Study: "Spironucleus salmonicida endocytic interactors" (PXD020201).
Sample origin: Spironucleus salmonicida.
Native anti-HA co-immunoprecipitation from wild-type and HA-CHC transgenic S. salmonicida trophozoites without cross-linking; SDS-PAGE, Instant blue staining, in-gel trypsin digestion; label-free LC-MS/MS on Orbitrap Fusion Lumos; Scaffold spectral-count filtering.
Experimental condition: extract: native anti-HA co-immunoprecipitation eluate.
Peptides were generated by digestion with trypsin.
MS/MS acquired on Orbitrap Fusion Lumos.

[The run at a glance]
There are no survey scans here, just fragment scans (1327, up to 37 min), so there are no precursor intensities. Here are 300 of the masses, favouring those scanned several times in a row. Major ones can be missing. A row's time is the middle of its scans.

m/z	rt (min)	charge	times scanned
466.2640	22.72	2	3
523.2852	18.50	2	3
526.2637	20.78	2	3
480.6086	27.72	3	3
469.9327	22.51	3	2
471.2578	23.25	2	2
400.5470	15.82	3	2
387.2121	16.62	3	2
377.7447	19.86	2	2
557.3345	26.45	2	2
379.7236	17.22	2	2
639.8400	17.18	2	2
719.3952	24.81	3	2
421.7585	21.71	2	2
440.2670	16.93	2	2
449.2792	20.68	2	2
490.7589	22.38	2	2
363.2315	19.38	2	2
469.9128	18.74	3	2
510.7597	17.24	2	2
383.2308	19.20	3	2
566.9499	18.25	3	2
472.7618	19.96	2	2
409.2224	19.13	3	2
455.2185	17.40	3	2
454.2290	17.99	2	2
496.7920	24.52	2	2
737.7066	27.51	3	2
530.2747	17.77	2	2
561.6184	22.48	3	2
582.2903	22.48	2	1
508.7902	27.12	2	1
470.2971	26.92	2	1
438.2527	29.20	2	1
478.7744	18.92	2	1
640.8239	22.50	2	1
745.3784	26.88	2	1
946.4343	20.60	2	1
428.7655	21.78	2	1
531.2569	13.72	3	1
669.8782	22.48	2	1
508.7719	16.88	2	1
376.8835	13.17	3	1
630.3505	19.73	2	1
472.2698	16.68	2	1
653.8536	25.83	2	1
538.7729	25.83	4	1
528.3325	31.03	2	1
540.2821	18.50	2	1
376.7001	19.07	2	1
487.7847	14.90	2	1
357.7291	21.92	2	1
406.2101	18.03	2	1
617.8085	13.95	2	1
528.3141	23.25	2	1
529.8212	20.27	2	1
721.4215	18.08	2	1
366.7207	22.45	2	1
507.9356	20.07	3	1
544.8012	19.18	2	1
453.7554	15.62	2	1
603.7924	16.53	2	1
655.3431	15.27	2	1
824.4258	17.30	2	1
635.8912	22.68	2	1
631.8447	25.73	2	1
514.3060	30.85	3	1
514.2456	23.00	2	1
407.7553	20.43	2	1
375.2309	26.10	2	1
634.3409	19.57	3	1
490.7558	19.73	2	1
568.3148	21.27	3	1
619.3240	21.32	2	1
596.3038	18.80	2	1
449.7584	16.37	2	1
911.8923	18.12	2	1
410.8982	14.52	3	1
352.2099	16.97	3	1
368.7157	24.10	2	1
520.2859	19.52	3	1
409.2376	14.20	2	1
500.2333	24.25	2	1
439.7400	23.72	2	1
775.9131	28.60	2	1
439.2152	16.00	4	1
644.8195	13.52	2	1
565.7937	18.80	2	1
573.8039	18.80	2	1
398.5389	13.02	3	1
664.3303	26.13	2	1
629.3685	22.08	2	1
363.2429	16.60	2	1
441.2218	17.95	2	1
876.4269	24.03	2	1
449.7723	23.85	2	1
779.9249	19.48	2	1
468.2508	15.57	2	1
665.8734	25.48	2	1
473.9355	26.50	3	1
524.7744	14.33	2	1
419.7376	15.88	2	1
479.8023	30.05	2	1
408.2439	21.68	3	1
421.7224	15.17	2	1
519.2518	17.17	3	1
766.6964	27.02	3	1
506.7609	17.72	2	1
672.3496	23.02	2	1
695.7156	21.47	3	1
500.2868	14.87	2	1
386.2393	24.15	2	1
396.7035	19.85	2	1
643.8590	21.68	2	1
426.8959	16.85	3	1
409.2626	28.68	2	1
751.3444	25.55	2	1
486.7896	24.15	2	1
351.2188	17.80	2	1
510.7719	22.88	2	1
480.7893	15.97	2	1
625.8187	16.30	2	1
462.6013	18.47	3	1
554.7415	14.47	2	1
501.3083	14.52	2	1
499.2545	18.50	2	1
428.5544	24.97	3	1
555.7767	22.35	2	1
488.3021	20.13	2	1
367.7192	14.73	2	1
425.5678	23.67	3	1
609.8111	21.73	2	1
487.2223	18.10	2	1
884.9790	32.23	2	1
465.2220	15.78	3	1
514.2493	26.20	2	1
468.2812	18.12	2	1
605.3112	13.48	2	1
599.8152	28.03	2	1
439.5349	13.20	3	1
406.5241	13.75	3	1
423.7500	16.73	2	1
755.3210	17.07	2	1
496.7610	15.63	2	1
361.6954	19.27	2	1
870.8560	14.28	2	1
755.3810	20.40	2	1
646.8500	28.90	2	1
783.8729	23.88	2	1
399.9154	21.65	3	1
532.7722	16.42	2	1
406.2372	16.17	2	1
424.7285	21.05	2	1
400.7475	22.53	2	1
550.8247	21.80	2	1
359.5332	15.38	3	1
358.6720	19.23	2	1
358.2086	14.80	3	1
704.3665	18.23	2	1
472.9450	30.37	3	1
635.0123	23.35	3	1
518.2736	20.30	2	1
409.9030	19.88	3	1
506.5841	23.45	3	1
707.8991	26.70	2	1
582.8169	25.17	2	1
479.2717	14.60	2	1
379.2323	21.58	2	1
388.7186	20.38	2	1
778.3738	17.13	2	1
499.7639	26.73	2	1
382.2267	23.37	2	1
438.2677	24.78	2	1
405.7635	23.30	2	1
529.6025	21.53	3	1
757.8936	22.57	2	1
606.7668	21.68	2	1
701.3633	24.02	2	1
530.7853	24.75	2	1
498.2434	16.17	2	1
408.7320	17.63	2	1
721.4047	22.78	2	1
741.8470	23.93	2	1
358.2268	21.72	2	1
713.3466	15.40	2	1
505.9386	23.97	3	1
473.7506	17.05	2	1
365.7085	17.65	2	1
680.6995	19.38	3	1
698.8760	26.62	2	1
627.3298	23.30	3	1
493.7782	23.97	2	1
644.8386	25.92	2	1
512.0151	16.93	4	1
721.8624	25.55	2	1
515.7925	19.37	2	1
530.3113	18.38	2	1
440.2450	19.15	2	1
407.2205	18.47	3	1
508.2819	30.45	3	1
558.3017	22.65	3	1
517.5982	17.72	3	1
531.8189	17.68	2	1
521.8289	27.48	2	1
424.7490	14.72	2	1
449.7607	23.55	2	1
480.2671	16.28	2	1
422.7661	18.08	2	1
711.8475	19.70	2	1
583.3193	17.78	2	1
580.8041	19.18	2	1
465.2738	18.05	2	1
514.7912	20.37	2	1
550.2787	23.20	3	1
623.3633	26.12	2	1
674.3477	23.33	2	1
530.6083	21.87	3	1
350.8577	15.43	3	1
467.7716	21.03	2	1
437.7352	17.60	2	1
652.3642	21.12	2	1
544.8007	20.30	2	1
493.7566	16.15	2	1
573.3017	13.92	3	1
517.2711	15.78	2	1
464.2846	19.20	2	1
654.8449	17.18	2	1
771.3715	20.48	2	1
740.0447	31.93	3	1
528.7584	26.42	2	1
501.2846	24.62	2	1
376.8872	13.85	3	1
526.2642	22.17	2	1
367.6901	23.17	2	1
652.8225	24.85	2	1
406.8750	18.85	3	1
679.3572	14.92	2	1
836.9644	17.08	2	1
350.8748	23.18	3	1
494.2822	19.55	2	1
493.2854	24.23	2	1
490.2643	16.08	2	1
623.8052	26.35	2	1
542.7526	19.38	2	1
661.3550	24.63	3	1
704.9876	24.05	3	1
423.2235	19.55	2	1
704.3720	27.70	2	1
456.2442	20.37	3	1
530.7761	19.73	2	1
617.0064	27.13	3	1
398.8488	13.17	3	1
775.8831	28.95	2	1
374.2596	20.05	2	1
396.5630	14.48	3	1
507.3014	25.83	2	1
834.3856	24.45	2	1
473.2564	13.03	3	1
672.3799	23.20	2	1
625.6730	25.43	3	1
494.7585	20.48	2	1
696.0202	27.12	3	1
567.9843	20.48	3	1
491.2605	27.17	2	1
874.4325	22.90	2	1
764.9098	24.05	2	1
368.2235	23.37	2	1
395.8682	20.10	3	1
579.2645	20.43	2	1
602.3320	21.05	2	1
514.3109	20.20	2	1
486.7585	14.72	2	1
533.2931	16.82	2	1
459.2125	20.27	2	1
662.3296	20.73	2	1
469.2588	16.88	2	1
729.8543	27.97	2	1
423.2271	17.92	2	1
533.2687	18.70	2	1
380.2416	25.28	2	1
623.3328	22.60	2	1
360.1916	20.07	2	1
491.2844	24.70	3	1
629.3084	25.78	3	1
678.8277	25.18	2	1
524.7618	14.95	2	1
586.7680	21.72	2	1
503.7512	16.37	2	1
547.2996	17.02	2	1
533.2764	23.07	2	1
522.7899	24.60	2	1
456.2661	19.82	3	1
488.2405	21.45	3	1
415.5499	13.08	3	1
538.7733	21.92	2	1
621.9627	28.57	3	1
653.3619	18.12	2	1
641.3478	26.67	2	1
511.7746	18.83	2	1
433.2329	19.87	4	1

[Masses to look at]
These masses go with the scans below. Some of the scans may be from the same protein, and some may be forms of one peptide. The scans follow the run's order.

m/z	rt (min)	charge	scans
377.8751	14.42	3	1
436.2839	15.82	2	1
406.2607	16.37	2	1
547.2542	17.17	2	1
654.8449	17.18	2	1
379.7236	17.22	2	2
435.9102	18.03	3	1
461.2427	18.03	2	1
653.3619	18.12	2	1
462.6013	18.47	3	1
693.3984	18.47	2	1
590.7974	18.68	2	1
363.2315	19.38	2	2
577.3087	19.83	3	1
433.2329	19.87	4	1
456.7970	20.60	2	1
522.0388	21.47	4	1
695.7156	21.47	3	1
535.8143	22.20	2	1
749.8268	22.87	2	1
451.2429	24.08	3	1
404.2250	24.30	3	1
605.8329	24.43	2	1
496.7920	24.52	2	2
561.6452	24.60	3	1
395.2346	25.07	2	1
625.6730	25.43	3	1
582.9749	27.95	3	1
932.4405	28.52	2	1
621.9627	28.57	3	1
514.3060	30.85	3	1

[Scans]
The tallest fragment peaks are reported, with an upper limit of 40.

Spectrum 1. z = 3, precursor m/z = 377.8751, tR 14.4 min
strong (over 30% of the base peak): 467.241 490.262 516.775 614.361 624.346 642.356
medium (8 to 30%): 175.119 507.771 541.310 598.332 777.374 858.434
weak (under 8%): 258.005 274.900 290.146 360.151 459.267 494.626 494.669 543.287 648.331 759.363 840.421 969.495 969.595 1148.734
Fragment assignments: y1 +R = 175.119; y2 +D = 290.146; y4 +IS = 490.262; y6 +GT = 648.331; y7 +E = 777.374; y8++ +R = 467.241; y9++ +V = 516.775; b5 = 541.310; b6 +T = 642.356; y3-NH3 = 360.151; y7-H2O = 759.363; y9-H2O++ = 507.771; b6-H2O = 624.346; a6 = 614.361
Sequence: VVREGTISDR (prob. 99%)

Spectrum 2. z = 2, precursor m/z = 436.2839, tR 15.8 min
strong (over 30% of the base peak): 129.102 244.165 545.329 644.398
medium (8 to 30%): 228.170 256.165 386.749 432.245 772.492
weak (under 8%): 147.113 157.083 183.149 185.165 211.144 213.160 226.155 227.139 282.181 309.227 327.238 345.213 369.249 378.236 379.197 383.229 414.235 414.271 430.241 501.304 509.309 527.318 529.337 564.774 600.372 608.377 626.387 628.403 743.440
Fragment assignments: y1 +K = 147.113; y2 +P = 244.165; y3 +T = 345.213; y4 +S = 432.245; y5 +I = 545.329; y6 +V = 644.398; y7 +K = 772.492; y7++ = 386.749; b2 +VK = 228.170; b3 +V = 327.238; b6 +IST = 628.403; y1-H2O = 129.102; y2-H2O = 226.155; y2-NH3 = 227.139; y4-H2O = 414.235; y5-H2O = 527.318; y6-H2O = 626.387; y7-NH3++ = 378.236; b2-NH3 = 211.144; b3-H2O = 309.227; int VI-CO = 185.165; int VI = 213.160
Sequence: VKVISTPK (prob. 99%)

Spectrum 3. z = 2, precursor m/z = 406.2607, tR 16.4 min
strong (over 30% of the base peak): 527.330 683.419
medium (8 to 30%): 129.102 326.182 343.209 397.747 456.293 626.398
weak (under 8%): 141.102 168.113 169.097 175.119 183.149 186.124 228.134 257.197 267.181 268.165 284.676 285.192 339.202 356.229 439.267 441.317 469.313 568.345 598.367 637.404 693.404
Fragment assignments: y1 +R = 175.119; y3 +PA = 343.209; y4 +L = 456.293; y5 +A = 527.330; y6 +V = 626.398; y7 +G = 683.419; b2 +KG = 186.124; b3 +V = 285.192; b4 +A = 356.229; b5 +L = 469.313; b7 +PA = 637.404; y3-NH3 = 326.182; y4-NH3 = 439.267; b2-H2O = 168.113; b2-NH3 = 169.097; b3-H2O = 267.181; b3-NH3 = 268.165; b4-NH3 = 339.202; a3 = 257.197; a5 = 441.317; precursor-NH3++ = 397.747; int GVA = 228.134
Sequence: KGVALPAR (prob. 99%)

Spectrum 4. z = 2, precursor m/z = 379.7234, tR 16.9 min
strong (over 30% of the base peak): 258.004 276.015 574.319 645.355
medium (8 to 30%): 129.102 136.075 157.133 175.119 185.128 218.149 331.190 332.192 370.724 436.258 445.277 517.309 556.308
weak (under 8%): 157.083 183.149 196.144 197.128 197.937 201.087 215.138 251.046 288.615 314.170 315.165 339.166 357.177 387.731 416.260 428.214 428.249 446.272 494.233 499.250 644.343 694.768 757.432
Fragment assignments: y2 +AK = 218.149; y3 +N = 332.192; y4 +L = 445.277; y5 +E = 574.319; y6 +A = 645.355; b2 +LA = 185.128; b3 +E = 314.170; y1-H2O = 129.102; y3-NH3 = 315.165; y4-NH3 = 428.249; y5-H2O = 556.308; a2 = 157.133; int AE = 201.087; int ELN-H2O = 339.166; int ELN = 357.177; int AELN = 428.214
Sequence: LAELNAK (prob. 99%)

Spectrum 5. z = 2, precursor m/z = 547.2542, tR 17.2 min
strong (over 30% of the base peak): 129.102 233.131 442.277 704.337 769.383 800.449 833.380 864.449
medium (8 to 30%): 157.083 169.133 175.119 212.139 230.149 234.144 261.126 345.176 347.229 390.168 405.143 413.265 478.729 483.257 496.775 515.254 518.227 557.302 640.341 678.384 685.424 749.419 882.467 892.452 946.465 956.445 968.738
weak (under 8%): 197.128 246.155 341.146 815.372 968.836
Fragment assignments: y1 +R = 175.119; y2 +A = 246.155; y4 +PV = 442.277; y5 +D = 557.302; y6 +M(ox) = 704.337; y7 +E = 833.380; y8 +L = 946.465; b2 +M(ox)L = 261.126; b3 +E = 390.168; y6-CH4SO = 640.341; y7-CH4SO = 769.383; y7-H2O = 815.372; y8-CH4SO = 882.467; b2-CH4SO = 197.128; a2 = 233.131; precursor-CH4SO++ = 515.254
Sequence: M(ox)LEM(ox)DPVAR (prob. 99%)
Apparently also in the isolation window: TKDAAM(ox)ILSK, 2+, precursor 547.30. Ions: b2 = 230.149; y2 = 234.144; b3 = 345.176; y3 = 347.229; y6 = 678.384; y7 = 749.419; y8 = 864.449

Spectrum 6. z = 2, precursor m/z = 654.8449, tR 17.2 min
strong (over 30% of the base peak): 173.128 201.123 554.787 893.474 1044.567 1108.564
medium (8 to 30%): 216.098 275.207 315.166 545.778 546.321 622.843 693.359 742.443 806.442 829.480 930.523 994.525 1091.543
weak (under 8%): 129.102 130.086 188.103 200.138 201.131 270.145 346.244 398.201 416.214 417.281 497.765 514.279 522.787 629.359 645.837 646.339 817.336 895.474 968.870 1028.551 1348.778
Fragment assignments: y2 +KK = 275.207; y3 +A = 346.244; y4 +A = 417.281; y5 +E = 546.321; y6 +M(ox) = 693.359; y7 +I = 806.442; y8 +S = 893.474; y9 +T = 994.525; y9++ = 497.765; y10 +N = 1108.564; y10++ = 554.787; b2 +SI = 201.123; b3 +N = 315.166; b4 +T = 416.214; y1-H2O = 129.102; y1-NH3 = 130.086; y6-CH4SO = 629.359; y7-CH4SO = 742.443; y8-CH4SO = 829.480; y9-CH4SO = 930.523; y10-CH4SO = 1044.567; y10-NH3 = 1091.543; y10-CH4SO++ = 522.787; y10-H2O++ = 545.778; b4-H2O = 398.201; a2 = 173.128; precursor-CH4SO++ = 622.843; precursor-H2O++ = 645.837; int NT-CO = 188.103; int AK = 200.138; int NT = 216.098; precursor-H2O++ M+1 = 646.339
Sequence: SINTSIM(ox)EAAKK (prob. 99%)

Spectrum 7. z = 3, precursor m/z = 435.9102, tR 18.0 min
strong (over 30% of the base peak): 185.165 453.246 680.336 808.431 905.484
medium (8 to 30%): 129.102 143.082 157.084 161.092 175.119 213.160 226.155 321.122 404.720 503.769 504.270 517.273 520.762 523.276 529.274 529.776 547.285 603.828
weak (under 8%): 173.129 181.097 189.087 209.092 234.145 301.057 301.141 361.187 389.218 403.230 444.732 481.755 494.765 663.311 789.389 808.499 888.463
Fragment assignments: y1 +R = 175.119; y3 +VE = 403.230; y4 +N = 517.273; y5 +Y = 680.336; y6 +K = 808.431; y6++ = 404.720; y7 +P = 905.484; y7++ = 453.246; y8++ +T = 503.769; y9++ +S = 547.285; y10++ +I = 603.828; b2 +VI = 213.160; y5-NH3 = 663.311; y7-NH3 = 888.463; y7-NH3++ = 444.732; y8-H2O++ = 494.765; a2 = 185.165; int ST-CO = 161.092; int ST = 189.087; int PK = 226.155; int PKY = 389.218; y8++ M+1 = 504.270
Sequence: VISTPKYNVER (prob. 99%)

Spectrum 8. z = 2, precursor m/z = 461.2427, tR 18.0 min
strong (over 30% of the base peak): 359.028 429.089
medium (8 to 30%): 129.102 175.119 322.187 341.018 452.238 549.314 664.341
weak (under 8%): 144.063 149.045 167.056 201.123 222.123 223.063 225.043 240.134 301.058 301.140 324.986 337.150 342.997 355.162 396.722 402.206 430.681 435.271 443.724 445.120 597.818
Fragment assignments: y1 +R = 175.119; y2 +F = 322.187; y3 +L = 435.271; y4 +N = 549.314; y5 +D = 664.341; y6++ +K = 396.722; b2-H2O = 240.134; b3-H2O = 355.162; precursor-H2O++ = 452.238
Sequence: EKDNLFR (prob. 99%)

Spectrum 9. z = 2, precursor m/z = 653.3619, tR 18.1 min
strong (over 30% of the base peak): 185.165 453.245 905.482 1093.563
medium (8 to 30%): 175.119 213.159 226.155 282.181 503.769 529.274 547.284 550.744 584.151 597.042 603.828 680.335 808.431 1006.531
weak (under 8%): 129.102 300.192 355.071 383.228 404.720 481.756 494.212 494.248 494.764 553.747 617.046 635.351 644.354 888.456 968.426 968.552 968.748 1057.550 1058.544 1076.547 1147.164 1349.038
The same neutral mass as scan 7, at another charge and at about the same time. The peaks in common include that scan's y5, y6, y6++, y7, y7++, y8++, y9++ and y10++.
Fragment assignments: y1 +R = 175.119; y5 = 680.335; y6 +K = 808.431; y6++ = 404.720; y7 +P = 905.482; y7++ = 453.245; y8 +T = 1006.531; y8++ = 503.769; y9 +S = 1093.563; y9++ = 547.284; y10++ +I = 603.828; b2 +VI = 213.159; b3 +S = 300.192; y7-NH3 = 888.456; y8-H2O++ = 494.764; b3-H2O = 282.181; b4-H2O = 383.228; a2 = 185.165; precursor-H2O++ = 644.354; int PK = 226.155
Sequence: VISTPKYNVER (prob. 99%)

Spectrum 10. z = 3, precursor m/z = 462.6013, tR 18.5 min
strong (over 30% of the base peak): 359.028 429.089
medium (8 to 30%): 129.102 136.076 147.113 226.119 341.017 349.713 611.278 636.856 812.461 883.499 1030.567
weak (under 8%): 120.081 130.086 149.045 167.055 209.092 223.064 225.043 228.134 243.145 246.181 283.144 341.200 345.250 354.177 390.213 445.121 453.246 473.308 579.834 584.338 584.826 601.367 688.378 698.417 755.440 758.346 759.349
Fragment assignments: y1 +K = 147.113; y2 +V = 246.181; y3 +V = 345.250; y4 +Q = 473.308; y5 +Q = 601.367; y6 +P = 698.417; y6++ = 349.713; y7 +G = 755.440; y8 +G = 812.461; y9 +A = 883.499; y10 +F = 1030.567; y11++ +K = 579.834; y12++ +N = 636.856; b2 +IN = 228.134; b7 = 688.378; y1-H2O = 129.102; y1-NH3 = 130.086; y5-NH3 = 584.338; y6-NH3++ = 341.200; b4-H2O++ = 243.145; int PQQ = 354.177; int NKF = 390.213; int PQQV = 453.246; F immonium = 120.081
Sequence: INKFAGGPQQVVK (prob. 99%)

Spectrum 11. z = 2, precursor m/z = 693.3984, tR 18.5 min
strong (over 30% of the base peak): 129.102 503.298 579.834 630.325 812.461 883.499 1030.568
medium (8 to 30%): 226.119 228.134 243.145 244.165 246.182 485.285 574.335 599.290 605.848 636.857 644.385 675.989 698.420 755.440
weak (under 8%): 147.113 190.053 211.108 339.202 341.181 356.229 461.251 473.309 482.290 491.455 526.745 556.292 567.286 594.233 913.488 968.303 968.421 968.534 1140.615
The same neutral mass as scan 10, at another charge and at about the same time. Recurring here: scan 10's y4, y6, y7, y8, y9, y10, y11++ and y12++.
Fragment assignments: y1 +K = 147.113; y2 +V = 246.182; y4 +QV = 473.309; y6 +PQ = 698.420; y7 +G = 755.440; y8 +G = 812.461; y9 +A = 883.499; y10 +F = 1030.568; y11++ +K = 579.834; y12++ +N = 636.857; b2 +IN = 228.134; b3 +K = 356.229; b4 +F = 503.298; b5 +A = 574.335; b9 = 913.488; b11 +QV = 1140.615; y1-H2O = 129.102; b2-NH3 = 211.108; b3-NH3 = 339.202; b4-H2O = 485.285; int PQ = 226.119; int NK = 243.145; int NKFA = 461.251
Sequence: INKFAGGPQQVVK (prob. 99%)

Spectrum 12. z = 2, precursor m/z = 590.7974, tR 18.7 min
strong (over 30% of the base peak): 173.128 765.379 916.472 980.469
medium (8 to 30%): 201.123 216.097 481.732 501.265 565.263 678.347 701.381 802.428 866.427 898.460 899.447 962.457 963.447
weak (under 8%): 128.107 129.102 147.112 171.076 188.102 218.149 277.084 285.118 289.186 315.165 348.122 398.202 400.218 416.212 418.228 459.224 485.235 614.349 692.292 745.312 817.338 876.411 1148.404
Relative to scan 6, this peptide measures about 128.10 Da lighter. Shared peaks include that scan's b2, b3 and b4. Moved by the same mass: scan 6's y2 to 147.112 (y1 here), y3 to 218.149 (y2 here), y4 to 289.186 (y3 here), y5 to 418.228 (y4 here), y6 to 565.263 (y5 here).
Fragment assignments: y1 +K = 147.112; y2 +A = 218.149; y3 +A = 289.186; y4 +E = 418.228; y5 +M(ox) = 565.263; y6 +I = 678.347; y7 +S = 765.379; y8 +T = 866.427; y9 +N = 980.469; b2 +SI = 201.123; b3 +N = 315.165; b4 +T = 416.212; b9 = 963.447; y1-H2O = 129.102; y4-H2O = 400.218; y5-CH4SO = 501.265; y6-CH4SO = 614.349; y7-CH4SO = 701.381; y8-CH4SO = 802.428; y9-CH4SO = 916.472; y9-H2O = 962.457; y9-H2O++ = 481.732; b4-H2O = 398.202; b5-H2O = 485.235; b9-CH4SO = 899.447; a2 = 173.128; int NT-CO = 188.102; int NT = 216.097; int M(ox)E = 277.084; int M(ox)EA = 348.122
Sequence: SINTSIM(ox)EAAK (prob. 99%)

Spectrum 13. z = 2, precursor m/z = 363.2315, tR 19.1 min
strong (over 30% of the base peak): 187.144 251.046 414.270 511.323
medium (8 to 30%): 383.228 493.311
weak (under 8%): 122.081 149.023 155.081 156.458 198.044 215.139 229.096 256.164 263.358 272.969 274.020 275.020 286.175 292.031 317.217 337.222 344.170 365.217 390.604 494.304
Fragment assignments: y3 +GIK = 317.217; y4 +P = 414.270; y5 +P = 511.323; y5++ = 256.164; b2 +TL = 215.139; a2 = 187.144; int PG = 155.081; int LPPG = 365.217
Sequence: TLPPGIK (prob. 90%)

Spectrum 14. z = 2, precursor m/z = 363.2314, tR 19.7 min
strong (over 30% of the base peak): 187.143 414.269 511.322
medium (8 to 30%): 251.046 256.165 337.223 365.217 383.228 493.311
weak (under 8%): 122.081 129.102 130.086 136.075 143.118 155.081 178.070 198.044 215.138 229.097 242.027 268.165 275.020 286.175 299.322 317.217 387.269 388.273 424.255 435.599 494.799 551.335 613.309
The same precursor as scan 13. Shared peaks include scan 13's b2, y3, y4, y5 and y5++.
Fragment assignments: y3 +GIK = 317.217; y4 +P = 414.269; y5 +P = 511.322; y5++ = 256.165; b2 +TL = 215.138; y1-H2O = 129.102; y1-NH3 = 130.086; a2 = 187.143; int PG = 155.081; int PGI = 268.165; int LPPG = 365.217
Sequence: TLPPGIK (prob. 90%)

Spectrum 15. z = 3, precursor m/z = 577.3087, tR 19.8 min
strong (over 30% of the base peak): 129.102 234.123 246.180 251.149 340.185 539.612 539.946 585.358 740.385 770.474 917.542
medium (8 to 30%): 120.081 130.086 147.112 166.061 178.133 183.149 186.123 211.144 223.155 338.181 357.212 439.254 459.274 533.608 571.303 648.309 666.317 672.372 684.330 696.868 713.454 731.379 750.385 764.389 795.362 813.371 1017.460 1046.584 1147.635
Fragment assignments: y1 +K = 147.112; y2 +V = 246.180; y5 +PIE = 585.358; y6 +K = 713.454; y7 +G = 770.474; y8 +F = 917.542; y8++ = 459.274; y9 +E = 1046.584; y10 +T = 1147.635; y13++ +GTS = 696.868; y14++ +S = 740.385; y15+++ +H = 539.612; b2 +LH = 251.149; b3 +S = 338.181; b7 = 684.330; b8 +E = 813.371; b10 +FG = 1017.460; y1-H2O = 129.102; y1-NH3 = 130.086; y3-H2O = 357.212; y14-H2O++ = 731.379; b7-H2O = 666.317; b8-H2O = 795.362; a2 = 223.155; precursor-H2O+++ = 571.303; int PI-CO = 183.149; int GK = 186.123; int PI = 211.144; int PIE = 340.185; int PIEV = 439.254; F immonium = 120.081; y15+++ M+1 = 539.946
Sequence: LHSGTSTEFGKPIEVK (prob. 99%)

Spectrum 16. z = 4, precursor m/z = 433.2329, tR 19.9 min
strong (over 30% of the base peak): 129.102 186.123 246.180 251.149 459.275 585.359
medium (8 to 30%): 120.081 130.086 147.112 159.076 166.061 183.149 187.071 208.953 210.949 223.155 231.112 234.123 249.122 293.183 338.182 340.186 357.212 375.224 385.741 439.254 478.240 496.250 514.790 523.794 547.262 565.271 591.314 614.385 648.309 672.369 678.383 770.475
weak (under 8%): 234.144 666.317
The same neutral mass as scan 15, in a different charge state and at about the same time. The peaks in common include that scan's b2, b3, y1, y2, y5, y7 and y8++.
Fragment assignments: y1 +K = 147.112; y2 +V = 246.180; y3 +E = 375.224; y5 +PI = 585.359; y5++ = 293.183; y7 +GK = 770.475; y7++ = 385.741; y8++ +F = 459.275; y9++ +E = 523.794; b2 +LH = 251.149; b3 +S = 338.182; b5 +GT = 496.250; y1-H2O = 129.102; y1-NH3 = 130.086; y3-H2O = 357.212; y9-H2O++ = 514.790; b5-H2O = 478.240; b6-H2O = 565.271; b7-H2O = 666.317; a2 = 223.155; int GT = 159.076; int GK = 186.123; int PIE = 340.186; int PIEV = 439.254; F immonium = 120.081
Sequence: LHSGTSTEFGKPIEVK (prob. 99%)

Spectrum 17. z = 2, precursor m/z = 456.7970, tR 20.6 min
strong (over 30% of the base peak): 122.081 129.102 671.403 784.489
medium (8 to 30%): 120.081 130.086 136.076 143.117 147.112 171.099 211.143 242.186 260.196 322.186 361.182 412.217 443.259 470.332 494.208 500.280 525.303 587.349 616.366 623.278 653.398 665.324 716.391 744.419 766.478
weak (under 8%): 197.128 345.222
Fragment assignments: y1 +K = 147.112; y2 +I = 260.196; y4 +PL = 470.332; y6 +SN = 671.403; y7 +L = 784.489; b2 +KL = 242.186; b4 +SN = 443.259; b6 +PL = 653.398; b7 +I = 766.478; y1-H2O = 129.102; y1-NH3 = 130.086; int PL = 211.143; int LSNP = 412.217
Sequence: KLSNPLIK (prob. 99%)

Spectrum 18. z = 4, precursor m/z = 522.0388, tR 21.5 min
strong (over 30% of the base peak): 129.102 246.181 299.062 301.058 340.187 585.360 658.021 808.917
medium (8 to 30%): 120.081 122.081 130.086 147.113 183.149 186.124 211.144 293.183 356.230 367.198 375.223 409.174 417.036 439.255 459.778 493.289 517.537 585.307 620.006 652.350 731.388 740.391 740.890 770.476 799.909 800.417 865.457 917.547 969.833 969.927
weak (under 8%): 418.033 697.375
Against scan 15, this peptide measures about 355.22 Da heavier. The peaks in common include that scan's y1, y2, y5, y7, y8 and y14++. Shifted by that mass, divided by the ion's charge: that scan's y15+++ to 658.021 (y18+++ here).
Fragment assignments: y1 +K = 147.113; y2 +V = 246.181; y3 +E = 375.223; y5 +PI = 585.360; y5++ = 293.183; y7 +GK = 770.476; y8 +F = 917.547; y14++ = 740.391; y15++ +H = 808.917; y16++ +L = 865.457; y17+++ +K = 620.006; y18+++ +N = 658.021; b3 +INK = 356.230; y1-H2O = 129.102; y1-NH3 = 130.086; y14-H2O++ = 731.388; y15-H2O++ = 799.909; precursor-H2O++++ = 517.537; int PI-CO = 183.149; int GK = 186.124; int PI = 211.144; int PIE = 340.187; int PIEV = 439.255; int NKLH = 493.289; F immonium = 120.081; y14++ M+1 = 740.890; y15-H2O++ M+1 = 800.417
Sequence: INKLHSGTSTEFGKPIEVK (prob. 99%)

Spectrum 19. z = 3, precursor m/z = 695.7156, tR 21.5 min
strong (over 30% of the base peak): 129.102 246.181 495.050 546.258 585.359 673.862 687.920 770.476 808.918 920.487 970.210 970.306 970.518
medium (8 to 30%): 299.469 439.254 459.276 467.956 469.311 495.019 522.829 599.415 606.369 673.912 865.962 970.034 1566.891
The same neutral mass as scan 18, at another charge and at about the same time. Shared peaks include scan 18's y2, y5, y7 and y15++.
Fragment assignments: y2 +VK = 246.181; y5 +PIE = 585.359; y7 +GK = 770.476; y8++ +F = 459.276; y15++ = 808.918; b4 = 469.311; b5 +H = 606.369; b17++ = 920.487; y1-H2O = 129.102; int PIEV = 439.254
Sequence: INKLHSGTSTEFGKPIEVK (prob. 90%)

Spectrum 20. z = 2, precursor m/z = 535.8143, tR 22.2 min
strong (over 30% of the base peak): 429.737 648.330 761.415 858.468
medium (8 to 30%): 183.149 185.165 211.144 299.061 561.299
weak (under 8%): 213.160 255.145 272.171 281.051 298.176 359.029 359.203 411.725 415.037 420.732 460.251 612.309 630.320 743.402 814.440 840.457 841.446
Fragment assignments: y2 +PR = 272.171; y3 +S = 359.203; y4 +T = 460.251; y5 +T = 561.299; y6 +S = 648.330; y7 +L = 761.415; y8 +P = 858.468; y8++ = 429.737; b2 +VL = 213.160; y2-NH3 = 255.145; y6-H2O = 630.320; y7-H2O = 743.402; y8-H2O = 840.457; y8-NH3 = 841.446; y8-H2O++ = 420.732; a2 = 185.165; int LP-CO = 183.149; int LP = 211.144; int PLS = 298.176
Sequence: VLPLSTTSPR (prob. 99%)

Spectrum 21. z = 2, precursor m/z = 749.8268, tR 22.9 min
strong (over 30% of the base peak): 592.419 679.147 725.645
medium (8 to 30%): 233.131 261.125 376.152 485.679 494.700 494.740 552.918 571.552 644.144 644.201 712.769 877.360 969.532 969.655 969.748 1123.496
Fragment assignments: y7 = 877.360; y9 +FV = 1123.496; b2 +M(ox)L = 261.125; b3 +D = 376.152; a2 = 233.131
Sequence: M(ox)LDFVNENDETR (prob. 90%)

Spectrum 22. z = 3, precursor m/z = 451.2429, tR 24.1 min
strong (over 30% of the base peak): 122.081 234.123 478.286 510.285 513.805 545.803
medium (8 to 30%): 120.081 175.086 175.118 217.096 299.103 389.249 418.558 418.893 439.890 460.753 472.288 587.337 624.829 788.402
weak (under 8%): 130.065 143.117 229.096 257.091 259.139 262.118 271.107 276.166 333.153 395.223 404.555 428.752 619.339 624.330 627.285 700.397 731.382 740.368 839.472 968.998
Fragment assignments: y1 +R = 175.118; y2 +T = 276.166; y3 +I = 389.249; y7++ = 460.753; y8++ +V = 510.285; y9++ +A = 545.803; y10++ +F = 619.339; b2 +NF = 262.118; b3 +A = 333.153; y2-NH3 = 259.139; y4-CH4SO = 472.288; y6-CH4SO = 700.397; y7-CH4SO++ = 428.752; y8-CH4SO++ = 478.286; y9-CH4SO++ = 513.805; y10-CH4SO++ = 587.337; a2 = 234.123; F immonium = 120.081
Sequence: NFAVRDIM(ox)ITR (prob. 99%)

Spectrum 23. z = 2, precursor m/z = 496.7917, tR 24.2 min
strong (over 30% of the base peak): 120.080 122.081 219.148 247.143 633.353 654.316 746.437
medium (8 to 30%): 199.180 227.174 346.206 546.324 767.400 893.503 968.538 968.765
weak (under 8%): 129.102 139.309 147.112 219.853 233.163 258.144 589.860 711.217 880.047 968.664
Fragment assignments: y1 +K = 147.112; y3 +AQ = 346.206; y5 +SL = 546.324; y6 +S = 633.353; y7 +I = 746.437; y8 +F = 893.503; b2 +VF = 247.143; y1-H2O = 129.102; y2-NH3 = 258.144; a2 = 219.148; F immonium = 120.080
Sequence: VFISSLAQK (prob. 99%)

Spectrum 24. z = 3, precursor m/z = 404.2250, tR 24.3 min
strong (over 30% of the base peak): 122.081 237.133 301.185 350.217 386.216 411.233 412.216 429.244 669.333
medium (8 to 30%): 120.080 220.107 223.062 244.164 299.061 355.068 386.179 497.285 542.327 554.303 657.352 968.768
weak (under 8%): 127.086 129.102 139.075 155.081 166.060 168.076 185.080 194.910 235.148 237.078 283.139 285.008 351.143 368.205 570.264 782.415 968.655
Fragment assignments: y2 +PK = 244.164; y3 +G = 301.185; y4 +Q = 429.244; y5 +I = 542.327; y6 +D = 657.352; b2 +VH = 237.133; b3 +I = 350.217; b4 +F = 497.285; b5 +G = 554.303; b6 +D = 669.333; b7 +I = 782.415; y1-H2O = 129.102; y4-H2O = 411.233; y4-NH3 = 412.216; int GP-CO = 127.086; int GP = 155.081; int QGP = 283.139; F immonium = 120.080
Sequence: VHIFGDIQGPK (prob. 99%)

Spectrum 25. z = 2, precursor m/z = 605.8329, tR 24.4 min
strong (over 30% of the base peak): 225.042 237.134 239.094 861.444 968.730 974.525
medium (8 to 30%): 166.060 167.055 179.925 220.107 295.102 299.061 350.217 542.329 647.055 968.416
The same neutral mass as scan 24, at another charge and at about the same time. Recurring here: that scan's b2, b3 and y5.
Fragment assignments: y5 = 542.329; y8 +FGD = 861.444; y9 +I = 974.525; b2 +VH = 237.134; b3 +I = 350.217
Sequence: VHIFGDIQGPK (prob. 90%)

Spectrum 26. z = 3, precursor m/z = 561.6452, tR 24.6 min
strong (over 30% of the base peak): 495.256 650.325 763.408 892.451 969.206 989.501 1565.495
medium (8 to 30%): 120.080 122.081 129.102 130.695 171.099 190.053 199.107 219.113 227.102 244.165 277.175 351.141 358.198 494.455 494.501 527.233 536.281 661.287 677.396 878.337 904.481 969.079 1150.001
Fragment assignments: y4 = 536.281; y5 +N = 650.325; y6 +I = 763.408; y7 +E = 892.451; y8 +P = 989.501; y8++ = 495.256; b2-H2O++ = 120.080; b6-NH3 = 677.396; int TP = 199.107; int PE = 227.102
Sequence: QKQPVLPEINYTPR (prob. 90%)

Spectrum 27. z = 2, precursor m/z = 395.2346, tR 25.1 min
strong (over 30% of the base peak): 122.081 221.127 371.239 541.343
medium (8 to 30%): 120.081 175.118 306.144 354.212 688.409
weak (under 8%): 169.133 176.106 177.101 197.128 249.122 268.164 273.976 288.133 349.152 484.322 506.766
Fragment assignments: y1 +R = 175.118; y3 +PV = 371.239; y4 +I = 484.322; y5 +G = 541.343; y6 +F = 688.409; b2 +TF = 249.122; b3 +G = 306.144; y3-NH3 = 354.212; b3-H2O = 288.133; a2 = 221.127; int PV-CO = 169.133; int PV = 197.128; int GIP = 268.164; F immonium = 120.081
Sequence: TFGIPVR (prob. 99%)

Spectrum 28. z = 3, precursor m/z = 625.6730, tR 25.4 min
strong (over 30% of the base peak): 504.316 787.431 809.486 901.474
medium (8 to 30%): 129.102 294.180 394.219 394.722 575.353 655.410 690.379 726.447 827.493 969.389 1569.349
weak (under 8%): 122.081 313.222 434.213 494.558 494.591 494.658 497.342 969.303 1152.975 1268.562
Fragment assignments: y2 +FK = 294.180; y4 +PL = 504.316; y5 +A = 575.353; y6 +D = 690.379; y7 +P = 787.431; y7++ = 394.219; y8 +N = 901.474; b3 +KAI = 313.222; b5 +LA = 497.342; b7 +TG = 655.410; b8 +A = 726.447; b9 +T = 827.493; y1-H2O = 129.102; b9-H2O = 809.486
Sequence: KAILATGATM(ox)NPDAPLFK (prob. 99%)

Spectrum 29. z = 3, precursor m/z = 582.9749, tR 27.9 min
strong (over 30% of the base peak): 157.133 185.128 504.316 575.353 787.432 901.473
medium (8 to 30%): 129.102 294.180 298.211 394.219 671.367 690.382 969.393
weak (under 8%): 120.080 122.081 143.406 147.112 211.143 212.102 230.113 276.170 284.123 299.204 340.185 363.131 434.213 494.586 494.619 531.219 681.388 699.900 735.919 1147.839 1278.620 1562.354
Against scan 28, the neutral mass is about 128.09 Da lighter. The peaks in common include that scan's y2, y4, y5, y6, y7, y7++ and y8. Moved by the same mass: scan 28's b3 to 185.128 (b2 here).
Fragment assignments: y1 +K = 147.112; y2 +F = 294.180; y4 +PL = 504.316; y5 +A = 575.353; y6 +D = 690.382; y7 +P = 787.432; y7++ = 394.219; y8 +N = 901.473; b2 +AI = 185.128; b3 +L = 298.211; y1-H2O = 129.102; y2-H2O = 276.170; b8-H2O = 681.388; a2 = 157.133; int PL = 211.143; int NP = 212.102; int ATG = 230.113; int PDA = 284.123; int TM(ox)N = 363.131; F immonium = 120.080
Sequence: AILATGATM(ox)NPDAPLFK (prob. 99%)

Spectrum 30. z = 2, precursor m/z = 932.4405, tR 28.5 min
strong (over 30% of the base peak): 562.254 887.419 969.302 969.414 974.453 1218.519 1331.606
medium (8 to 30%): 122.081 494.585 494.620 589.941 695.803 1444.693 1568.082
Fragment assignments: y5 = 562.254; y8 +PLD = 887.419; y9 +S = 974.453; y11 +DE = 1218.519; y12 +L = 1331.606; y13 +I = 1444.693
Sequence: GQSFILDESPLDGDNTR (prob. 90%)

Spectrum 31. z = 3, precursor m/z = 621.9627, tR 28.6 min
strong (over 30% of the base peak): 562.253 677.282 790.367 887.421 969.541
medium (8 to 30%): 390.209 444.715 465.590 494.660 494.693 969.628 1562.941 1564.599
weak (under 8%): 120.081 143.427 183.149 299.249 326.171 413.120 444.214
Fragment assignments: y3 +NTR = 390.209; y5 +GD = 562.253; y6 +D = 677.282; y7 +L = 790.367; y8 +P = 887.421; y8++ = 444.214; int PLD = 326.171; F immonium = 120.081
Sequence: GQSFILDESPLDGDNTR (prob. 90%)

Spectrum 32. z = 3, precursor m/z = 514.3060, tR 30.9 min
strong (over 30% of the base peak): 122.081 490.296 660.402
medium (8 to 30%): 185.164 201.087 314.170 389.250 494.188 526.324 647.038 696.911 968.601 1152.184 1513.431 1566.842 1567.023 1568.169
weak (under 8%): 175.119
Fragment assignments: y1 +R = 175.119; y3 +TI = 389.250; y4 +T = 490.296; y6 +GI = 660.402; b5 = 526.324; a2 = 185.164; int IAE = 314.170
Sequence: VIAELINQGITTIR (prob. 90%)

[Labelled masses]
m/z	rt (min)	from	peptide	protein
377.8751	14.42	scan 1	VVREGTISDR	Pyruvate kinase (V6LRS9)
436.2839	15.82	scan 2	VKVISTPK	Ribosomal protein S3a (V6M581)
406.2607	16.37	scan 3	KGVALPAR	Pyruvate kinase (V6LRS9)
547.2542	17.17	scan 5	M(ox)LEM(ox)DPVAR	cyclin-dependent kinase (V6LAU4)
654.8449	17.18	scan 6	SINTSIM(ox)EAAKK	Ribosomal protein S3a (V6M581)
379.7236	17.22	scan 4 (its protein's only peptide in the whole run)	LAELNAK	Uncharacterized protein (V6LTE7) (rests on one peptide)
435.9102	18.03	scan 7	VISTPKYNVER	Ribosomal protein S3a (V6M581)
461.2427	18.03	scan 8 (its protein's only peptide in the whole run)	EKDNLFR	RRM domain-containing protein (V6LG86) (rests on one peptide)
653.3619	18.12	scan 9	VISTPKYNVER	Ribosomal protein S3a (V6M581)
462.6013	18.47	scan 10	INKFAGGPQQVVK	Pyruvate kinase (V6LRS9)
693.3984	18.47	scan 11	INKFAGGPQQVVK	Pyruvate kinase (V6LRS9)
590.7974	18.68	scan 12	SINTSIM(ox)EAAK	Ribosomal protein S3a (V6M581)
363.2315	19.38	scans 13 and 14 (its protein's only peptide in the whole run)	TLPPGIK	Serine-threonine kinase receptor-associated protein (V6M1I2) (rests on one peptide)
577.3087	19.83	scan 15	LHSGTSTEFGKPIEVK	Ribosomal protein S3a (V6M581)
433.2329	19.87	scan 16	LHSGTSTEFGKPIEVK	Ribosomal protein S3a (V6M581)
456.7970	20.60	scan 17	KLSNPLIK	cyclin-dependent kinase (V6LAU4)
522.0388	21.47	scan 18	INKLHSGTSTEFGKPIEVK	Ribosomal protein S3a (V6M581)
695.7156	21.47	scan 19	INKLHSGTSTEFGKPIEVK	Ribosomal protein S3a (V6M581)
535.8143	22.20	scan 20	VLPLSTTSPR	Pyruvate kinase (V6LRS9)
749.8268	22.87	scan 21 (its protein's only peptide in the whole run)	M(ox)LDFVNENDETR	Ubiquitin thioesterase OTU (V6LCR7) (rests on one peptide)
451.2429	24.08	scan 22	NFAVRDIM(ox)ITR	Ribosomal protein S3a (V6M581)
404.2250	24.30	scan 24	VHIFGDIQGPK	Pyruvate kinase (V6LRS9)
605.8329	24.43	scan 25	VHIFGDIQGPK	Pyruvate kinase (V6LRS9)
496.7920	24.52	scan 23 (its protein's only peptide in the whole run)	VFISSLAQK	Ribosomal protein S19 (V6LKQ6) (rests on one peptide)
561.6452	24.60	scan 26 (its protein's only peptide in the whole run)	QKQPVLPEINYTPR	Uncharacterized protein (V6LDX6) (rests on one peptide)
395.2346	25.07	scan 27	TFGIPVR	cyclin-dependent kinase (V6LAU4)
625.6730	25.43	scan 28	KAILATGATM(ox)NPDAPLFK	Pyruvate kinase (V6LRS9)
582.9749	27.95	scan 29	AILATGATM(ox)NPDAPLFK	Pyruvate kinase (V6LRS9)
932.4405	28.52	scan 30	GQSFILDESPLDGDNTR	Pyruvate kinase (V6LRS9)
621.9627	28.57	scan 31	GQSFILDESPLDGDNTR	Pyruvate kinase (V6LRS9)
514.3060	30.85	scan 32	VIAELINQGITTIR	Pyruvate kinase (V6LRS9)

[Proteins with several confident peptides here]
- Scans 1, 3, 10, 11, 20, 24, 25, 28, 29, 30, 31 and 32: 9 peptides of Pyruvate kinase (SS50377_16865, V6LRS9). These scans cover residues 19-32, 61-71, 74-103, 149-176 and 329-346 of its 346 residues.
- Scans 2, 6, 7, 9, 12, 15, 16, 18, 19 and 22: 7 peptides of Ribosomal protein S3a (SS50377_11119, V6M581). These scans cover residues 191-245 of its 245 residues.
- Scans 5, 17 and 27: 3 peptides of cyclin-dependent kinase (SS50377_18915, V6LAU4). These scans cover residues 98-105, 150-156 and 269-277 of its 296 residues.